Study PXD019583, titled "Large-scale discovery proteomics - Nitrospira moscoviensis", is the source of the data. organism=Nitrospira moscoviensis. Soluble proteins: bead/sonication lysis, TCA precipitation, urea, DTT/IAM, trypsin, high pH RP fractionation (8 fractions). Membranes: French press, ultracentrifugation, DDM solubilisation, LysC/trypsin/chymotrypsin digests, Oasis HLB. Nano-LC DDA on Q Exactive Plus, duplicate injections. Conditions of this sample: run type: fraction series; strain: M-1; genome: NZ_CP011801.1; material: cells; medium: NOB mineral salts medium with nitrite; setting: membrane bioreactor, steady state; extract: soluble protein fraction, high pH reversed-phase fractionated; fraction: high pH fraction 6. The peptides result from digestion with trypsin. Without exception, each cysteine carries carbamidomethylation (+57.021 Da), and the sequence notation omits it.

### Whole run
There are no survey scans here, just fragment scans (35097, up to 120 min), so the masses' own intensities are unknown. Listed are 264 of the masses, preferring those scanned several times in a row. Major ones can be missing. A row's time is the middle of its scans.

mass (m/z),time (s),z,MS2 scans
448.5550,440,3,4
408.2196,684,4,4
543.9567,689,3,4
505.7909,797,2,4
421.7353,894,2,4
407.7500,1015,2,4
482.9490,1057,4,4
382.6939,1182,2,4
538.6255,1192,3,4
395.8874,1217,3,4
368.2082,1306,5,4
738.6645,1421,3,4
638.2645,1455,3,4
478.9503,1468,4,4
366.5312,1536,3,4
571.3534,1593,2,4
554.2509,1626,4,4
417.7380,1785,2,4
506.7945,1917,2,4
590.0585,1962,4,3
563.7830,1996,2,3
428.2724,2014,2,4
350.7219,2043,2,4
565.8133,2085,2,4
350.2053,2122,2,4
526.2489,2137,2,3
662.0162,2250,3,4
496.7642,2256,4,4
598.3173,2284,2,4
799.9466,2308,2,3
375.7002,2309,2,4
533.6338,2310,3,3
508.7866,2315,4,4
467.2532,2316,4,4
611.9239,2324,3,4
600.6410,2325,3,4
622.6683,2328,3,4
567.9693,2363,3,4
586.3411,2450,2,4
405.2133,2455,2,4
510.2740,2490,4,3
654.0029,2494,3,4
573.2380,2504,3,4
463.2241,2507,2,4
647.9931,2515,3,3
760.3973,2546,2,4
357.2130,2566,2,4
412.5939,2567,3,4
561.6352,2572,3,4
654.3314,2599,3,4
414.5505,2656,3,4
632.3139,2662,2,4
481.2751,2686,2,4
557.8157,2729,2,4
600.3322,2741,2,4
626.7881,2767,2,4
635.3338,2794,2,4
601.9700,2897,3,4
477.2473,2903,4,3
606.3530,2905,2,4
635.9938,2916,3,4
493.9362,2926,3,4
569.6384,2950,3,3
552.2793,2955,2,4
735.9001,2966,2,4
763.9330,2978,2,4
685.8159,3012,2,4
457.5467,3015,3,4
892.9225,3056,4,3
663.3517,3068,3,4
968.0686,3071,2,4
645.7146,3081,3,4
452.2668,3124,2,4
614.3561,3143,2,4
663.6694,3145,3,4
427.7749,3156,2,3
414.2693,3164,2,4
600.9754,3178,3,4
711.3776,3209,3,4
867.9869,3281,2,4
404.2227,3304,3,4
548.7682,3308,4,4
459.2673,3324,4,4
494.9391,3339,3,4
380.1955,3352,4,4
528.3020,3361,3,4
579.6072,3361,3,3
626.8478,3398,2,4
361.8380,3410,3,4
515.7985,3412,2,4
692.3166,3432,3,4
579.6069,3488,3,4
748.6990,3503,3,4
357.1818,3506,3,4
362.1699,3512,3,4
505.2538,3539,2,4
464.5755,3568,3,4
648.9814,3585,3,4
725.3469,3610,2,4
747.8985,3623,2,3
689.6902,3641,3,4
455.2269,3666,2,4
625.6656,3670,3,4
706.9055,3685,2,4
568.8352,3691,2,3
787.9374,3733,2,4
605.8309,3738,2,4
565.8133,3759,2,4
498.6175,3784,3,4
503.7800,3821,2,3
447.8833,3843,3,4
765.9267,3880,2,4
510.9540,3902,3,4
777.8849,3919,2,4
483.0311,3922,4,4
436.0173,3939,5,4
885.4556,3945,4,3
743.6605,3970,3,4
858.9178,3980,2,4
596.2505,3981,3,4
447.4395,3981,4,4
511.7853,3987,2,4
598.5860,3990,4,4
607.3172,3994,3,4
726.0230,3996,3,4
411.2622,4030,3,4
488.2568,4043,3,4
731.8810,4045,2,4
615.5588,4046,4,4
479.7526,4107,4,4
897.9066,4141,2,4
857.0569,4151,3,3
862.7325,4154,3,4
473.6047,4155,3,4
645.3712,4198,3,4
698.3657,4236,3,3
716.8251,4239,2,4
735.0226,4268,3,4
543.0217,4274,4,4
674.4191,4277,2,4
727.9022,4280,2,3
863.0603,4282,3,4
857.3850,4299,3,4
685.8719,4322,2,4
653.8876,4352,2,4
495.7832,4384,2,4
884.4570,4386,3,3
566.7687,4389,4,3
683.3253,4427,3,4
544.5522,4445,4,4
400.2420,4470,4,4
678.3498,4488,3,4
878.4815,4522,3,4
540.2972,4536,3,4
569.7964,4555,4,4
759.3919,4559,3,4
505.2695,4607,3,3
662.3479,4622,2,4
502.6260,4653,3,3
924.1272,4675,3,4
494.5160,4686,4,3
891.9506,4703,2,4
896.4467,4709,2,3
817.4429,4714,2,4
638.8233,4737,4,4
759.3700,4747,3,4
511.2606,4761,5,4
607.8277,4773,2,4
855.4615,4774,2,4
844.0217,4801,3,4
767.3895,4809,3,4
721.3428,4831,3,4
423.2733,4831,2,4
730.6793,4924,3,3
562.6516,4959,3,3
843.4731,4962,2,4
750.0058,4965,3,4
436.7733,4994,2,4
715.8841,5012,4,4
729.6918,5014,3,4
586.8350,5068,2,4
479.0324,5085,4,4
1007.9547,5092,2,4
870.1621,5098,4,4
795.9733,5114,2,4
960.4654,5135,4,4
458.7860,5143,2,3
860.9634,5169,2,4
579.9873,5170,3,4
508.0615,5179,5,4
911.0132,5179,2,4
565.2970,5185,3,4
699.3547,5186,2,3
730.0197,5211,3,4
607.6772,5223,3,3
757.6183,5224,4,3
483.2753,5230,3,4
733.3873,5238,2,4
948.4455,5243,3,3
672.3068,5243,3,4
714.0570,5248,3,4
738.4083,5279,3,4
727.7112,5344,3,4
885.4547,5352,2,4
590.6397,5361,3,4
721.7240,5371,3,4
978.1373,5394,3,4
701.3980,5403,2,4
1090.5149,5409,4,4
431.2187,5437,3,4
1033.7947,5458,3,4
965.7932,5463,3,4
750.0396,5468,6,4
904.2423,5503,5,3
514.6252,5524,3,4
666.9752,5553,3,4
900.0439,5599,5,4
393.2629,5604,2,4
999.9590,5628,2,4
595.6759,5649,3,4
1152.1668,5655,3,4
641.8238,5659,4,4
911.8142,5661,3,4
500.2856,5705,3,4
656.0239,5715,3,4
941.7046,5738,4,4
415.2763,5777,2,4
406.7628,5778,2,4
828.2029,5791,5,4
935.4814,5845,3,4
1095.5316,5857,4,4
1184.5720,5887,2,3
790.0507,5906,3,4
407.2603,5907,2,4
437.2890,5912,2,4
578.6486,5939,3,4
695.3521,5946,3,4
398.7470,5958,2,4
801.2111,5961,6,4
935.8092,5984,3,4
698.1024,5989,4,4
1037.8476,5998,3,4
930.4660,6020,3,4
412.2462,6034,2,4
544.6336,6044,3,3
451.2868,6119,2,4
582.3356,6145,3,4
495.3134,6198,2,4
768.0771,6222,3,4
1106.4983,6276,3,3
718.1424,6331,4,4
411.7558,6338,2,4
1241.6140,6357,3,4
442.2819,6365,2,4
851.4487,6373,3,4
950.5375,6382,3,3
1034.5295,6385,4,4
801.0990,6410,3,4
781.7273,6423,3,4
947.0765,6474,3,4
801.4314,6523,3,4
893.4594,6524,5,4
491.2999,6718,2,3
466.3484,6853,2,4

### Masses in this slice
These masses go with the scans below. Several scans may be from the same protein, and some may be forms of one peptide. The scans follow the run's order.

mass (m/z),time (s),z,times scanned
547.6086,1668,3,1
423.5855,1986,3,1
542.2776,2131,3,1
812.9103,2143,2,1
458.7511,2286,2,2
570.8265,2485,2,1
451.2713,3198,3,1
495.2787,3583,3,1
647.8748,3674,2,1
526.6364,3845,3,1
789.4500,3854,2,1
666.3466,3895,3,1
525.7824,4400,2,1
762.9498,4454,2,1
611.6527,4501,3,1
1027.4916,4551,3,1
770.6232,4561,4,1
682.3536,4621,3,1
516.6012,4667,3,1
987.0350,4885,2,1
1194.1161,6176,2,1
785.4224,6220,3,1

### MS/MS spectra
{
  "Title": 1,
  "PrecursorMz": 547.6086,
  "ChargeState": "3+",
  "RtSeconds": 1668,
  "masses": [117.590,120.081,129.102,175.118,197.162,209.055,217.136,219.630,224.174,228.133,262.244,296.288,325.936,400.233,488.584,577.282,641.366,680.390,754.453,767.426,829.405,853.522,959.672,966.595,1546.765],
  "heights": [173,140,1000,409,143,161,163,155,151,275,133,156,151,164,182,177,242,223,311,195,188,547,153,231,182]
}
Call: LGGM(ox)LANNSSGPHTLR
Reliability: high
Peak identities:
- y1, 175.118
- b3, 228.133
- y6, 680.390
- y7, 767.426
- y11^2+, 577.282

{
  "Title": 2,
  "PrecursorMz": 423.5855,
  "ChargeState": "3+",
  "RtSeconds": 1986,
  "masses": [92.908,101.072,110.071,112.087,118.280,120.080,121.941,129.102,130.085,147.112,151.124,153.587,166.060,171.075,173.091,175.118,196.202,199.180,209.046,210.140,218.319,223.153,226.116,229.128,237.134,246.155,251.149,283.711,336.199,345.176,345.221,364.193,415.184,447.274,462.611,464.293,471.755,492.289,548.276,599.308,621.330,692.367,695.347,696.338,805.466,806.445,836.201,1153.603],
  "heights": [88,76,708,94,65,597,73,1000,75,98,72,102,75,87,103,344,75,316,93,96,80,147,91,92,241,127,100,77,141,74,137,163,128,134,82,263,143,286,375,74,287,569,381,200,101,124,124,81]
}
Call: KVVHIAEFVAR
Reliability: very high
Peak identities:
- immonium H, 110.071
- immonium F, 120.080
- y6, 692.367
- y1, 175.118
- y5, 621.330
- y4, 492.289
- b4, 464.293
- internal VH, 237.134
- internal HI-28, 223.153
- y8^2+, 471.755
- internal VVH, 336.199
- y3, 345.221
- b4-17, 447.274
- y2, 246.155
- internal HI, 251.149
- immonium R-17, 112.087
- y2-17, 229.128

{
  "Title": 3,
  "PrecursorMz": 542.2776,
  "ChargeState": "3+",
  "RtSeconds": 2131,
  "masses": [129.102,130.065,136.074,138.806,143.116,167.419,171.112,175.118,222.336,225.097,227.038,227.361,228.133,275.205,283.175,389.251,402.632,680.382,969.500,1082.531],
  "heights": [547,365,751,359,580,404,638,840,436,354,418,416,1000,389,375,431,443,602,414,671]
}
Compared with scan 1, the neutral mass is about 15.99 Da lighter. The peaks in common include scan 1's b3, y1 and y6.
Call: LGGMLANNSSGPHTLR
Reliability: high
Peak identities:
- b3, 228.133
- y1, 175.118
- y10, 1082.531
- b2, 171.112
- y6, 680.382
- a2, 143.116
- y3, 389.251

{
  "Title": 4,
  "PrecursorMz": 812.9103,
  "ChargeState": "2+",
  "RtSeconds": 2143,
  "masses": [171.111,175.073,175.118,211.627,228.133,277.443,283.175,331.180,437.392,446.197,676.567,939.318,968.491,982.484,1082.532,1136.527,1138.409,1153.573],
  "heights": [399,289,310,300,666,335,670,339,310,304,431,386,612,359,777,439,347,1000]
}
Same neutral mass as scan 3, in a different charge state and at about the same time. Shared peaks include scan 3's b2, b3, y1 and y10.
Call: LGGMLANNSSGPHTLR
Reliability: high
Peak identities:
- y11, 1153.573
- y10, 1082.532
- b3, 228.133
- y9, 968.491
- y11-17, 1136.527
- b2, 171.111
- y1, 175.118

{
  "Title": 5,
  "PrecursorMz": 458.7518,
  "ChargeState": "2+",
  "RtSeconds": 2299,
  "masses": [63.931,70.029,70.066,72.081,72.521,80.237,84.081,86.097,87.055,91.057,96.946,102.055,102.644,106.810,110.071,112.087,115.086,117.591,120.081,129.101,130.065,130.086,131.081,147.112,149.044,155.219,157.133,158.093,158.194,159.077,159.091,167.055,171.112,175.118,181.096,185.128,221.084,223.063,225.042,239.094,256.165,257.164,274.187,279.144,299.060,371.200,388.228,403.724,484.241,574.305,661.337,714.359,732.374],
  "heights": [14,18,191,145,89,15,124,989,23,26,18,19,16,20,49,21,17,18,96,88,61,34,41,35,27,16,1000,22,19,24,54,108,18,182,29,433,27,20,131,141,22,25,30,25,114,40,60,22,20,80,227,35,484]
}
Call: ALASWNVR
Reliability: very high
Peak identities:
- a2, 157.133
- immonium L/I, 86.097
- y6, 732.374
- b2, 185.128
- y5, 661.337
- y1, 175.118
- immonium V, 72.081
- y4, 574.305
- y3, 388.228
- immonium W, 159.091
- internal AS-28, 131.081
- y3-17, 371.200
- y6-18, 714.359
- y2, 274.187
- y2-17, 257.164
- y4-17^2+, 279.144
- internal AS, 159.077
- immonium N, 87.055
- y1-17, 158.093
- b3, 256.165
- immonium R-17, 112.087

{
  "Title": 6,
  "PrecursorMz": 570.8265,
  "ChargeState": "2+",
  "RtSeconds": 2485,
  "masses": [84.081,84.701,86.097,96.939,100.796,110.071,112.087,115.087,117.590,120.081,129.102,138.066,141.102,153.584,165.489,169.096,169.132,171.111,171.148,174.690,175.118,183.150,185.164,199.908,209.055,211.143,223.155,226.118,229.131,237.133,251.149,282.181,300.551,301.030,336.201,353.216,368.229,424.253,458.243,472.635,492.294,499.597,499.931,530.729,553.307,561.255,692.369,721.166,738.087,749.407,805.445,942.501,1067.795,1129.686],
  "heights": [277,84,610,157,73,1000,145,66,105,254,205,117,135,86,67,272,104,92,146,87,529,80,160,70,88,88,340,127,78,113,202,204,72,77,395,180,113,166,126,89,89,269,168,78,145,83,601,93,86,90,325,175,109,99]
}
Relative to scan 2, the neutral mass is about 128.10 Da lighter. Shared peaks include scan 2's y1, y4 and y6. Shifted by that mass: that scan's b4 to 336.201 (b3 here).
Call: VVHIAEFVAR
Reliability: very high
Peak identities:
- immonium H, 110.071
- immonium L/I, 86.097
- y6, 692.369
- y1, 175.118
- b3, 336.201
- internal HI-28, 223.155
- y7, 805.445
- immonium F, 120.081
- internal HI, 251.149
- y8, 942.501
- a2, 171.148
- immonium R-17, 112.087
- internal VH, 237.133
- internal VA, 171.111
- y4, 492.294
- y2-17, 229.131

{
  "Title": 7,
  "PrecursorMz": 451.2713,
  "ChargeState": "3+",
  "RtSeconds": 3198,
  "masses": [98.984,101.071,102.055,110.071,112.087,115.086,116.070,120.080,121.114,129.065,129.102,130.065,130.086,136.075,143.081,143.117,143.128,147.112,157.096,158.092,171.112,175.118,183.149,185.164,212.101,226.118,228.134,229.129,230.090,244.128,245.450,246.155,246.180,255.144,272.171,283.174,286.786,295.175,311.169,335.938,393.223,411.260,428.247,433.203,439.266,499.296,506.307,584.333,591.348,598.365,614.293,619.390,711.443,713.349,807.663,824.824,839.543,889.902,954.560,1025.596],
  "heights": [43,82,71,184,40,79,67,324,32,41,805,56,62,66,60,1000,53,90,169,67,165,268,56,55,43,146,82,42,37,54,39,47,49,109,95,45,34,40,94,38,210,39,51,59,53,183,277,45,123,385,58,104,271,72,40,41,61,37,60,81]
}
Call: GIGVADKIVNLPR
Reliability: very high
Peak identities:
- a2, 143.117
- internal GV-28, 129.102
- y5, 598.365
- y6, 711.443
- y1, 175.118
- y4, 499.296
- internal GV, 157.096
- b2, 171.112
- y11^2+, 591.348
- y2-17, 255.144
- y2, 272.171
- b3, 228.134
- y9, 1025.596
- y1-17, 158.092
- y7, 839.543
- y8, 954.560
- internal DK, 244.128
- internal ADKI, 428.247
- immonium R-17, 112.087

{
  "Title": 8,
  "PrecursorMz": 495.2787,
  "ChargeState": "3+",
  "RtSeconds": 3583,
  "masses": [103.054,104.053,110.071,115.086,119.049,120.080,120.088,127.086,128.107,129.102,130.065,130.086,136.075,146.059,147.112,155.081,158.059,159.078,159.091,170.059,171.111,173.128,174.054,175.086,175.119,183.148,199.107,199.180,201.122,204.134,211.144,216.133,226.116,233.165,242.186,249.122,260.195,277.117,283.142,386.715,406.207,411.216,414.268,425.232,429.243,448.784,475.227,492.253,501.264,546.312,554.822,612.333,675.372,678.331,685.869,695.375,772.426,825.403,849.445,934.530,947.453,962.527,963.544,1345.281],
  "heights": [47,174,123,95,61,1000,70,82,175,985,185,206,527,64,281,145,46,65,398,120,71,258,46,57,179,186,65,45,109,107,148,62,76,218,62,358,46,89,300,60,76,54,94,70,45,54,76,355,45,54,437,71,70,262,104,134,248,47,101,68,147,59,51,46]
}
Call: IFDPDRVLNPGIK
Reliability: very high
Peak identities:
- immonium F, 120.080
- y1-18, 129.102
- y10^2+, 554.822
- y1, 147.112
- a2, 233.165
- y1-17, 130.086
- internal PDRVLN, 695.375
- y12^2+, 685.869
- y4, 414.268
- y11^2+, 612.333
- y2-18, 242.186
- y8^2+, 448.784
- y10-17^2+, 546.312
- y2, 260.195

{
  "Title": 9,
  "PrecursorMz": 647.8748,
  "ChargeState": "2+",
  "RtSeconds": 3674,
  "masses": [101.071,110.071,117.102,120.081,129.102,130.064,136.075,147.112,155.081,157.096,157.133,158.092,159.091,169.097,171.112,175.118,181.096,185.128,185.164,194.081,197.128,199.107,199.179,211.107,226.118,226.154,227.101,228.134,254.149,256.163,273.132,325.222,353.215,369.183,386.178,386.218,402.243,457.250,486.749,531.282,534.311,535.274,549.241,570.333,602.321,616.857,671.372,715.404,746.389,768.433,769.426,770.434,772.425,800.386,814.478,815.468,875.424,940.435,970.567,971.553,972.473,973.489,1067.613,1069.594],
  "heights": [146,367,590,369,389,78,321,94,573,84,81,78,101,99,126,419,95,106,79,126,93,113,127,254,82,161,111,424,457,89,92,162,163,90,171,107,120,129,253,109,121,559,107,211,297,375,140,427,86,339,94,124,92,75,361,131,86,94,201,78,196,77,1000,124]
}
Call: VQPGVVLAELNR
Reliability: very high
Peak identities:
- y10, 1067.613
- internal PGV, 254.149
- y6, 715.404
- b2, 228.134
- y1, 175.118
- y7, 814.478
- y5, 602.321
- b2-17, 211.107
- y9, 970.567
- internal PGVV, 353.215
- immonium Q, 101.071
- y10^2+, 534.311
- y3, 402.243
- y4, 531.282
- internal GVV, 256.163
- y1-17, 158.092
Likely also present: TFHYPQPSLTPTLAPGGR, charge 3, m/z 647.33; its peaks: b3 386.178, y5 457.250, b4 549.241, y6 570.333, y8 768.433, y11 1069.594

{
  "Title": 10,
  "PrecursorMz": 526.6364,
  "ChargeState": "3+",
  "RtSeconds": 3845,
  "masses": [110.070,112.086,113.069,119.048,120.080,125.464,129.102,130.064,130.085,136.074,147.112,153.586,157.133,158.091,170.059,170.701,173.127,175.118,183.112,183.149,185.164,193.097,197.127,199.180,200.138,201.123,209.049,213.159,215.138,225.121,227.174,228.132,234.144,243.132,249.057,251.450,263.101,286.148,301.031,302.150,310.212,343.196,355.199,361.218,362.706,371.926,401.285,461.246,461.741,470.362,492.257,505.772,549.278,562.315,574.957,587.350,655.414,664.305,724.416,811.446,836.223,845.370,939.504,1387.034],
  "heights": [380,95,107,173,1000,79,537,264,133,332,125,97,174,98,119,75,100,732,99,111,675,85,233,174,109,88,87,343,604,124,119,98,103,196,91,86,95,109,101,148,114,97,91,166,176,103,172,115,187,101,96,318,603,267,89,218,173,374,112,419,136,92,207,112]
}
Call: ELLVLAQSHADLIR
Reliability: very high
Peak identities:
- y1, 175.118
- a2, 215.138
- y7, 811.446
- immonium H, 110.070
- y9^2+, 505.772
- y10^2+, 562.315
- y5, 587.350
- y8, 939.504
- b2, 243.132
- y8-17^2+, 461.741
- y6^2+, 362.706
- y3, 401.285
- b2-18, 225.121
- y8-18^2+, 461.246
- y6, 724.416
- y1-17, 158.091
- immonium R-17, 112.086

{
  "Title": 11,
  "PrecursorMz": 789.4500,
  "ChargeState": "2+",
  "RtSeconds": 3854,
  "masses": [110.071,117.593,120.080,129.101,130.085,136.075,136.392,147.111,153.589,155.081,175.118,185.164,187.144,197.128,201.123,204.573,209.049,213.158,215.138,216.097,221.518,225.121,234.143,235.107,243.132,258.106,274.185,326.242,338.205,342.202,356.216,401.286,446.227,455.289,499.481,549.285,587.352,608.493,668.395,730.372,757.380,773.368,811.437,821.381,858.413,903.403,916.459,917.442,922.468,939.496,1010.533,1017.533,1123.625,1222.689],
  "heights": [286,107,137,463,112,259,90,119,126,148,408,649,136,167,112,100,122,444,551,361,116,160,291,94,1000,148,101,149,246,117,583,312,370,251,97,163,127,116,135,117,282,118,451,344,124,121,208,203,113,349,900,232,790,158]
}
Same neutral mass as scan 10, at another charge and at about the same time. Shared peaks include scan 10's b2, y1, y3, y5, y7 and y8.
Call: ELLVLAQSHADLIR
Reliability: very high
Peak identities:
- b2, 243.132
- y9, 1010.533
- y10, 1123.625
- internal LV-28, 185.164
- b3, 356.216
- a2, 215.138
- y7, 811.437
- internal LV, 213.158
- y1, 175.118
- internal QS, 216.097
- y8, 939.496
- y3, 401.286
- immonium H, 110.071
- b4, 455.289
- b3-18, 338.205
- b2-18, 225.121
- y11, 1222.689
- internal LLV, 326.242
- y12^2+, 668.395
- y5, 587.352
- internal DLI, 342.202
- y8-17, 922.468

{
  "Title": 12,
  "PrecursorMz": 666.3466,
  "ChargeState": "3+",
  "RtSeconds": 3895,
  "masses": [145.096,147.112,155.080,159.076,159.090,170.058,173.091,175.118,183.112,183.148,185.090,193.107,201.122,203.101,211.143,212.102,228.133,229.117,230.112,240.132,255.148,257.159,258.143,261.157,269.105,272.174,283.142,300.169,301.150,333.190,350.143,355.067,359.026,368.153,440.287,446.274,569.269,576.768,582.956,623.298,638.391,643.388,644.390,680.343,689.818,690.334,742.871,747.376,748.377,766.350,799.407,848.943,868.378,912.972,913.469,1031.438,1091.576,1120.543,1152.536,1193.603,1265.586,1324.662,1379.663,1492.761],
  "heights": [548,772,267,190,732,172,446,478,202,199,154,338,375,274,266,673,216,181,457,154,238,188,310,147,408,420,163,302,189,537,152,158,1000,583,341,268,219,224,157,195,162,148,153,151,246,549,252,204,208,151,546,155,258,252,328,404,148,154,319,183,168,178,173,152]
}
Call: ATGAVICLHRDDLELWK
Reliability: very high
Peak identities:
- y1, 147.112
- immonium W, 159.090
- b3-18, 212.102
- a2, 145.096
- y12^2+, 799.407
- y2, 333.190
- b3, 230.112
- b2, 173.091
- y15^2+ isotope, 913.469
- y3, 446.274
- b2-18, 155.080
- y11^2+, 742.871
- y15^2+, 912.972
- internal GAV, 228.133
- b4, 301.150
- y9-18, 1193.603
- b4-18, 283.142
- y13^2+, 848.943

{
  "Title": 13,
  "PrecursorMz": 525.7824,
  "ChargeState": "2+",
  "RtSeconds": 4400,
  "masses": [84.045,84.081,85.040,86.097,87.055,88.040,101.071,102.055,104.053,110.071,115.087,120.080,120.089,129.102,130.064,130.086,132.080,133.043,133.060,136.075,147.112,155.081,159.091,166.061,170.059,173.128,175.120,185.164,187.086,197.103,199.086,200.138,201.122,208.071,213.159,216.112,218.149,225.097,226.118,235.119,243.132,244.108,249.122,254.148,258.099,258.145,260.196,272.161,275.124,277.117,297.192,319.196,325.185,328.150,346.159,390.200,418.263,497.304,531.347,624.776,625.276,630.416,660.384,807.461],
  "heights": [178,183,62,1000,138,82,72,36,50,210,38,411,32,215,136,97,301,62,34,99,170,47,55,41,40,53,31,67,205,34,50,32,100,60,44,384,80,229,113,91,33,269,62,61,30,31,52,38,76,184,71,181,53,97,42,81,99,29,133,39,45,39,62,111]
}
Call: GWFEIVTAK
Reliability: very high
Peak identities:
- immonium L/I, 86.097
- immonium F, 120.080
- a2, 216.112
- b2, 244.108
- y1-18, 129.102
- internal FE, 277.117
- immonium K-17, 84.081
- y3, 319.196
- immonium E-18, 84.045
- y1, 147.112
- y5, 531.347
- y7, 807.461
- y2-17, 201.122
- y4, 418.263
- y1-17, 130.086
- internal FEI, 390.200
- y2, 218.149
- internal IV-28, 185.164
- y6, 660.384
- internal FE-28, 249.122
- internal VTA-18, 254.148
- immonium W, 159.091
- internal IV, 213.159
- internal VTA, 272.161
- immonium E, 102.055
- internal EI, 243.132
- y2-18, 200.138

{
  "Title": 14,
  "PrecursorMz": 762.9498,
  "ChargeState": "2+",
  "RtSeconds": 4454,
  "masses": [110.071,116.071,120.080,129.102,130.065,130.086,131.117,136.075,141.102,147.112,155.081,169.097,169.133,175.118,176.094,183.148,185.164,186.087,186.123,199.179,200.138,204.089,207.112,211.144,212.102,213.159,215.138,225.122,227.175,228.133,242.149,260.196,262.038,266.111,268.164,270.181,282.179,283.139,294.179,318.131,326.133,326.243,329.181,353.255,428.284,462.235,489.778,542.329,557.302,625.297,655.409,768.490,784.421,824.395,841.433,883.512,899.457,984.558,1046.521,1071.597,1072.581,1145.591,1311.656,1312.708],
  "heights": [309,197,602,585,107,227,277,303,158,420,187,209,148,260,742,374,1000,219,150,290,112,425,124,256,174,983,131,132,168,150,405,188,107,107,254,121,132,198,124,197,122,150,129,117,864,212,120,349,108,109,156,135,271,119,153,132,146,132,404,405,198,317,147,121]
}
Call: LVLQSTDLLNPALK
Reliability: very high
Peak identities:
- a2, 185.164
- b2, 213.159
- y4, 428.284
- y1-18, 129.102
- y1, 147.112
- y10, 1071.597
- y5, 542.329
- y1-17, 130.086
- internal NPA, 283.139
- y2, 260.196
- y6, 655.409
- b3, 326.243
- y7, 768.490
- internal PAL, 282.179
- y9, 984.558
- y8, 883.512
- internal LQS, 329.181

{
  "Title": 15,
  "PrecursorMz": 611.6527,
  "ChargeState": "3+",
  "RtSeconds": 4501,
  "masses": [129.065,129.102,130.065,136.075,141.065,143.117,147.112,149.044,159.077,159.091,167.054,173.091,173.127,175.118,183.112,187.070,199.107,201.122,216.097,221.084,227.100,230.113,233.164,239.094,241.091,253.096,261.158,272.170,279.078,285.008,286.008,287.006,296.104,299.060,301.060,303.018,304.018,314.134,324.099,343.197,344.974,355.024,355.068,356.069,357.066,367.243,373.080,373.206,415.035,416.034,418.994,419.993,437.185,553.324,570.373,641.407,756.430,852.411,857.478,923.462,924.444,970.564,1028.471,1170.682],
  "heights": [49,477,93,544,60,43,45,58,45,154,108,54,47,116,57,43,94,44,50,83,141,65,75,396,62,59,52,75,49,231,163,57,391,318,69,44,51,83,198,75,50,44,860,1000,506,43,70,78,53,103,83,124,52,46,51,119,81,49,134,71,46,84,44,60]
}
Call: CYIPESLLTDAGLKPR
Reliability: very high
Peak identities:
- immonium Y, 136.075
- a2, 296.104
- b2, 324.099
- y8, 857.478
- y6, 641.407
- y1, 175.118
- y9, 970.564
- internal PES, 314.134
- y7, 756.430
- y2, 272.170
- y11, 1170.682
- b3, 437.185
- y5, 570.373

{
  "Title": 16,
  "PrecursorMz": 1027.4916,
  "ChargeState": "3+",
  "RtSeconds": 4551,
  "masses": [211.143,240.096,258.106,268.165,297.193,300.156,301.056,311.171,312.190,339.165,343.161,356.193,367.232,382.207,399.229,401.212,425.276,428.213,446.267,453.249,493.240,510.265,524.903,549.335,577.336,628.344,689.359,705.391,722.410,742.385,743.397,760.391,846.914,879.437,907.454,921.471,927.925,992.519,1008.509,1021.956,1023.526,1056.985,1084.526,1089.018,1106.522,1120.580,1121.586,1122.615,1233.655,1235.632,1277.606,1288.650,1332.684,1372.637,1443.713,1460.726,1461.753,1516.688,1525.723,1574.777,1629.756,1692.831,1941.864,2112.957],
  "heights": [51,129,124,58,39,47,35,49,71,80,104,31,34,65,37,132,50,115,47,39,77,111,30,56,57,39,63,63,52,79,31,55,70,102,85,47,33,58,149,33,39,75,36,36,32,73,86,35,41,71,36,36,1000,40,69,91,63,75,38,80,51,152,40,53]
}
Call: unidentified

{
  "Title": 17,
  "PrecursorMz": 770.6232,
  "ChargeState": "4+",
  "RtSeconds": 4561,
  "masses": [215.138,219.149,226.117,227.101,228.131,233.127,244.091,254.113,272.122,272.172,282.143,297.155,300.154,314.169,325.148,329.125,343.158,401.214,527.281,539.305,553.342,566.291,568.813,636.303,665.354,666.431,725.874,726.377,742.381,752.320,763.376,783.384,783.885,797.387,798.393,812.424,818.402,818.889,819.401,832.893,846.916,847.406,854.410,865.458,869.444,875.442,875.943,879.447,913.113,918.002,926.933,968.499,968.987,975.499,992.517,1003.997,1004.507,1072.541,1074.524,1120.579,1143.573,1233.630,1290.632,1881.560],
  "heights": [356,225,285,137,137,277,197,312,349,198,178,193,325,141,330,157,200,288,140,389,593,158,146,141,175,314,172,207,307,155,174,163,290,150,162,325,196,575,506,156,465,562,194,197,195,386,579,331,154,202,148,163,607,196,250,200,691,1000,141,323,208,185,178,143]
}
Call: AVEQVGADVVATSCPACMIQLHNNLPER
Reliability: high
Peak identities:
- y14^2+, 846.916
- y7, 879.447
- b3, 300.154
- y9, 1120.579
- y6, 742.381
- y3, 401.214
- y8, 992.517
- internal VGAD, 343.158
- internal GAD, 244.091
- y8-17, 975.499
- b9, 869.444
- b3-18, 282.143
- b10, 968.499
- y13^2+, 798.393
- b6-18, 566.291
- internal CPA, 329.125
- y15^2+, 926.933
- internal DVV, 314.169
- b5, 527.281

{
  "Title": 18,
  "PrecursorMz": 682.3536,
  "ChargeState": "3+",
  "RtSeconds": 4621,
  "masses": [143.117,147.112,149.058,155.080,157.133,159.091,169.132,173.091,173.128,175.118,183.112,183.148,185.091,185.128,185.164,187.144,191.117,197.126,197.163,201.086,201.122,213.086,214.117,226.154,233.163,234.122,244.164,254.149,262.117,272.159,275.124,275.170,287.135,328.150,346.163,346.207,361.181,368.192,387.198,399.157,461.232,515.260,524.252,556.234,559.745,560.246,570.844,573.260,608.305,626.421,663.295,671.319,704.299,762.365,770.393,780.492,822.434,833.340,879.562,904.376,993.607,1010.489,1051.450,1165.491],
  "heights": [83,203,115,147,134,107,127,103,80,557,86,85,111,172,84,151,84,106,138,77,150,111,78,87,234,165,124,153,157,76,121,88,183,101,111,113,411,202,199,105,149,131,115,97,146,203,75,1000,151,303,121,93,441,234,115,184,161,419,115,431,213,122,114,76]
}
Call: KILASLPGVNFAEMPDADR picked at isotope +1
Reliability: very high
Peak identities:
- y5, 573.260
- y1, 175.118
- y6, 704.299
- y8, 904.376
- y7, 833.340
- y3, 361.181
- b6, 626.421
- b10, 993.607
- internal PGVN, 368.192
- b8, 780.492
- y5^2+, 287.135
- internal LA, 185.128
- internal NF-28, 234.122
- internal NF, 262.117
- internal PGV, 254.149
- internal SL, 201.122
- internal PG, 155.080
- internal LA-28, 157.133
- internal PGVNF, 515.260
- b3-18^2+, 169.132
- b9, 879.562
- y9, 1051.450
- internal PD, 213.086
- internal PD-28, 185.091
- internal AE-28, 173.091
- y5-17, 556.234
- internal SL-18, 183.112
- internal SL-28, 173.128
- internal VN, 214.117
- internal AE, 201.086
- internal LAS, 272.159
- y10, 1165.491
- b11^2+, 570.844

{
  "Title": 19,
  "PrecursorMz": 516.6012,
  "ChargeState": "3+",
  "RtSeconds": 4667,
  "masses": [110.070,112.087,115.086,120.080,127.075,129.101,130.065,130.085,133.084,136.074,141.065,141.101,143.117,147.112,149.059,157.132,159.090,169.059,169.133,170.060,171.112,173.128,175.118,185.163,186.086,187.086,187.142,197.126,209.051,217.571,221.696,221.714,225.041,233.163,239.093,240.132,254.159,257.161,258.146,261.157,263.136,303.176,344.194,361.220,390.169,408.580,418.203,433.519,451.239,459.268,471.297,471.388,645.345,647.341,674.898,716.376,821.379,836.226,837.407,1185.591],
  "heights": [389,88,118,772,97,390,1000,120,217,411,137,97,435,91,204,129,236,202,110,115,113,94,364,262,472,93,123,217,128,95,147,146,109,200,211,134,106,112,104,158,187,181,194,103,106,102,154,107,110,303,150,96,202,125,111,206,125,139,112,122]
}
Call: GQFITDAVAWGQVR
Reliability: high
Peak identities:
- immonium F, 120.080
- b2, 186.086
- y1, 175.118
- y4, 459.268
- immonium W, 159.090
- y6, 716.376
- y5, 645.345
- b2-17, 169.059
- y2-17, 257.161
- immonium R-17, 112.087

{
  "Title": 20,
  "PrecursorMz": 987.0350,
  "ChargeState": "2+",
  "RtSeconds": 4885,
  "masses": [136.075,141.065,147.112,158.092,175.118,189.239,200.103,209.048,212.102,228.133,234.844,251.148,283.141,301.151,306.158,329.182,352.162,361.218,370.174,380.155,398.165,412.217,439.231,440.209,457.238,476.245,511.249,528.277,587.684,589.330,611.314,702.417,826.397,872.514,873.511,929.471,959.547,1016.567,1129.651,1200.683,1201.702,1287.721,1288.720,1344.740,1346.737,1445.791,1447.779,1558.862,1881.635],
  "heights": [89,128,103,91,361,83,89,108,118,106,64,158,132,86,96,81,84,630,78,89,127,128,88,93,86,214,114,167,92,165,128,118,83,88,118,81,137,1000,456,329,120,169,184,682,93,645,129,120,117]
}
Call: AAGTNLTGSAIGSGLILDVSR
Reliability: very high
Peak identities:
- y10, 1016.567
- y14, 1344.740
- y15, 1445.791
- y3, 361.218
- y11, 1129.651
- y1, 175.118
- y12, 1200.683
- y4, 476.245
- y13 isotope, 1288.720
- y13, 1287.721
- b6, 528.277
- y5, 589.330
- y9, 959.547
- b4-18, 283.141
- b7-18, 611.314
- b5-17, 398.165
- y16, 1558.862
- y6, 702.417
- b6-17, 511.249
- internal NL, 228.133
- y1-17, 158.092
- b3, 200.103
- y8, 872.514
- b4, 301.151
- b10-18, 826.397
- internal TNL, 329.182

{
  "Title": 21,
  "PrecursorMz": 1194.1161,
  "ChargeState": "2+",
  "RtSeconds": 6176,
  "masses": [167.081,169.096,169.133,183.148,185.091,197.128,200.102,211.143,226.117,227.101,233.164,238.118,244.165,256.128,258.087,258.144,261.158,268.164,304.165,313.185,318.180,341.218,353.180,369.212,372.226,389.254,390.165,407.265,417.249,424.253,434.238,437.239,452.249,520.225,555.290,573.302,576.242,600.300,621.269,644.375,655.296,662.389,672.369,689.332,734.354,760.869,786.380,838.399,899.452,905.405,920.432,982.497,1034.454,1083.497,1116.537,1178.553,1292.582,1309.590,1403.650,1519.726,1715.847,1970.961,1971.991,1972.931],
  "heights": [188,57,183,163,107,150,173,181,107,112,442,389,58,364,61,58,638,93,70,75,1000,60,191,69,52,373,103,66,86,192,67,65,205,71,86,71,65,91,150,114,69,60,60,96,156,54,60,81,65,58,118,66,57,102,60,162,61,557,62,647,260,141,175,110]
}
Call: LFGVPSAPVPLPEYWLTDEEK
Reliability: high
Peak identities:
- b3, 318.180
- y12, 1519.726
- b2, 261.158
- y10, 1309.590
- a2, 233.164
- internal PSA-18, 238.118
- a4, 389.254
- internal PSA, 256.128
- y14, 1715.847
- internal PSAPV, 452.249
- internal PSAP, 353.180
- internal PS-18, 167.081
- internal VP-28, 169.133
- internal PL, 211.143
- internal PL-28, 183.148
- y6, 734.354
- y5, 621.269
- internal VP, 197.128
- y17, 1970.961
- y7, 920.432
- a7, 644.375
- internal PE, 227.101
- internal PS, 185.091
- internal PEY, 390.165
- y8, 1083.497
- internal APV, 268.164
- internal PLPEY, 600.300
- b4, 417.249
- y4, 520.225
- internal FGV, 304.165
- y10^2+, 655.296
- internal PVPL, 407.265
- internal PLPE, 437.239
- internal PEYW, 576.242
- b7, 672.369
- internal PLPEYW, 786.380
- y2-18, 258.144
- internal AP, 169.096

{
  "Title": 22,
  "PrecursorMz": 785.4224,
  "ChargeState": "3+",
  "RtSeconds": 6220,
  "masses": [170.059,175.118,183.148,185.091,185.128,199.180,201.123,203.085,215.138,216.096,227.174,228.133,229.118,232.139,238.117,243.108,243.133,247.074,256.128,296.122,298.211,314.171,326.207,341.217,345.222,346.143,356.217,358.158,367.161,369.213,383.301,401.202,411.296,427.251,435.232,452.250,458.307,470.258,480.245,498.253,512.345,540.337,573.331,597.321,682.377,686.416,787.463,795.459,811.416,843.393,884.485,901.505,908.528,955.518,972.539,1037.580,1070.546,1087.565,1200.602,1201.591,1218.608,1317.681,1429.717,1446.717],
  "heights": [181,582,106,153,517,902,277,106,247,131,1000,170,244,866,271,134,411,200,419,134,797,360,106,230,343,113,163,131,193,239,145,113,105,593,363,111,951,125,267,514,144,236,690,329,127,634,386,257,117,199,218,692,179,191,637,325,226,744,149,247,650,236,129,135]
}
Call: LLALEPSALEVMDANTLDLIGR
Reliability: very high
Peak identities:
- b2, 227.174
- y4, 458.307
- a2, 199.180
- y2, 232.139
- b3, 298.211
- y10, 1087.565
- y8, 901.505
- y5, 573.331
- y11, 1218.608
- y9, 972.539
- y6, 686.416
- internal LALE, 427.251
- y1, 175.118
- internal LA, 185.128
- internal PSALE, 498.253
- internal PSA, 256.128
- internal LE, 243.133
- y7, 787.463
- internal ALE, 314.171
- y3, 345.222
- internal PSALEV, 597.321
- b10, 1037.580
- internal EV-28, 201.123
- internal PSA-18, 238.117
- b8, 795.459
- internal TL, 215.138
- y11-17, 1201.591
- internal EV, 229.118
- internal PSAL, 369.213
- y12, 1317.681
- b5, 540.337
- y10-17, 1070.546
- y8-17, 884.485
- internal MD, 247.074
- y9-17, 955.518
- internal PS, 185.091
- y11-18, 1200.602
- a4, 383.301
- a5, 512.345
- y13, 1446.717
- internal NT, 216.096
- internal VMD, 346.143
- internal SALE, 401.202
- b4, 411.296

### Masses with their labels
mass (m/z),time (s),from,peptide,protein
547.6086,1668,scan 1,LGGM(ox)LANNSSGPHTLR,D-lactate dehydrogenase (cytochrome) (A0A0K2GBE0)
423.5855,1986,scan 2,KVVHIAEFVAR,D-lactate dehydrogenase (cytochrome) (A0A0K2GBE0)
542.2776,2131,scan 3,LGGMLANNSSGPHTLR,D-lactate dehydrogenase (cytochrome) (A0A0K2GBE0)
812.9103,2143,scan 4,LGGMLANNSSGPHTLR,D-lactate dehydrogenase (cytochrome) (A0A0K2GBE0)
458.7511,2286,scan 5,ALASWNVR,Farnesyl-diphosphate farnesyltransferase (A0A0K2G9E9)
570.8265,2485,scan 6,VVHIAEFVAR,D-lactate dehydrogenase (cytochrome) (A0A0K2GBE0)
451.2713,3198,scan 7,GIGVADKIVNLPR,ppiA
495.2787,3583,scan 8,IFDPDRVLNPGIK,D-lactate dehydrogenase (cytochrome) (A0A0K2GBE0)
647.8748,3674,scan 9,VQPGVVLAELNR,D-lactate dehydrogenase (cytochrome) (A0A0K2GBE0)
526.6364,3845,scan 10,ELLVLAQSHADLIR,D-lactate dehydrogenase (cytochrome) (A0A0K2GBE0)
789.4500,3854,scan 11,ELLVLAQSHADLIR,D-lactate dehydrogenase (cytochrome) (A0A0K2GBE0)
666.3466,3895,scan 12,ATGAVICLHRDDLELWK,"Putative Hydrolase, beta-lactamase-like (A0A0K2GGN3)"
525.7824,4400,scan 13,GWFEIVTAK,D-lactate dehydrogenase (cytochrome) (A0A0K2GBE0)
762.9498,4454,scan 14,LVLQSTDLLNPALK,Farnesyl-diphosphate farnesyltransferase (A0A0K2G9E9)
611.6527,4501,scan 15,CYIPESLLTDAGLKPR,Farnesyl-diphosphate farnesyltransferase (A0A0K2G9E9)
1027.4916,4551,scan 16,unknown,-
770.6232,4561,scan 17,AVEQVGADVVATSCPACMIQLHNNLPER,D-lactate dehydrogenase (cytochrome) (A0A0K2GBE0)
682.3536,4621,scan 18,KILASLPGVNFAEMPDADR picked at isotope +1,D-lactate dehydrogenase (cytochrome) (A0A0K2GBE0)
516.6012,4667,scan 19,GQFITDAVAWGQVR,Farnesyl-diphosphate farnesyltransferase (A0A0K2G9E9)
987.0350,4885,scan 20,AAGTNLTGSAIGSGLILDVSR,D-lactate dehydrogenase (cytochrome) (A0A0K2GBE0)
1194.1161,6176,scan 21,LFGVPSAPVPLPEYWLTDEEK,"Putative Hydrolase, beta-lactamase-like (A0A0K2GGN3)"
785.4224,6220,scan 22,LLALEPSALEVMDANTLDLIGR,D-lactate dehydrogenase (cytochrome) (A0A0K2GBE0)

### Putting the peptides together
- Scans 1, 2, 3, 4, 6, 8, 9, 10, 11, 13, 17, 18, 20 and 22: 11 peptides of D-lactate dehydrogenase (cytochrome) (NITMOv2_1866, A0A0K2GBE0). These scans cover residues 97-117, 133-144, 165-180, 225-238, 315-336, 525-537, 581-589, 822-832, 868-886 and 912-939 of its 965 residues.
- Scans 5, 14, 15 and 19: 4 peptides of Farnesyl-diphosphate farnesyltransferase (NITMOv2_1134, A0A0K2G9E9). These scans cover residues 76-89, 189-196, 227-242 and 302-315 of its 352 residues.
- Scans 12 and 21: 2 peptides of Putative Hydrolase, beta-lactamase-like (NITMOv2_3709, A0A0K2GGN3). These scans cover residues 74-90 and 98-118 of its 213 residues.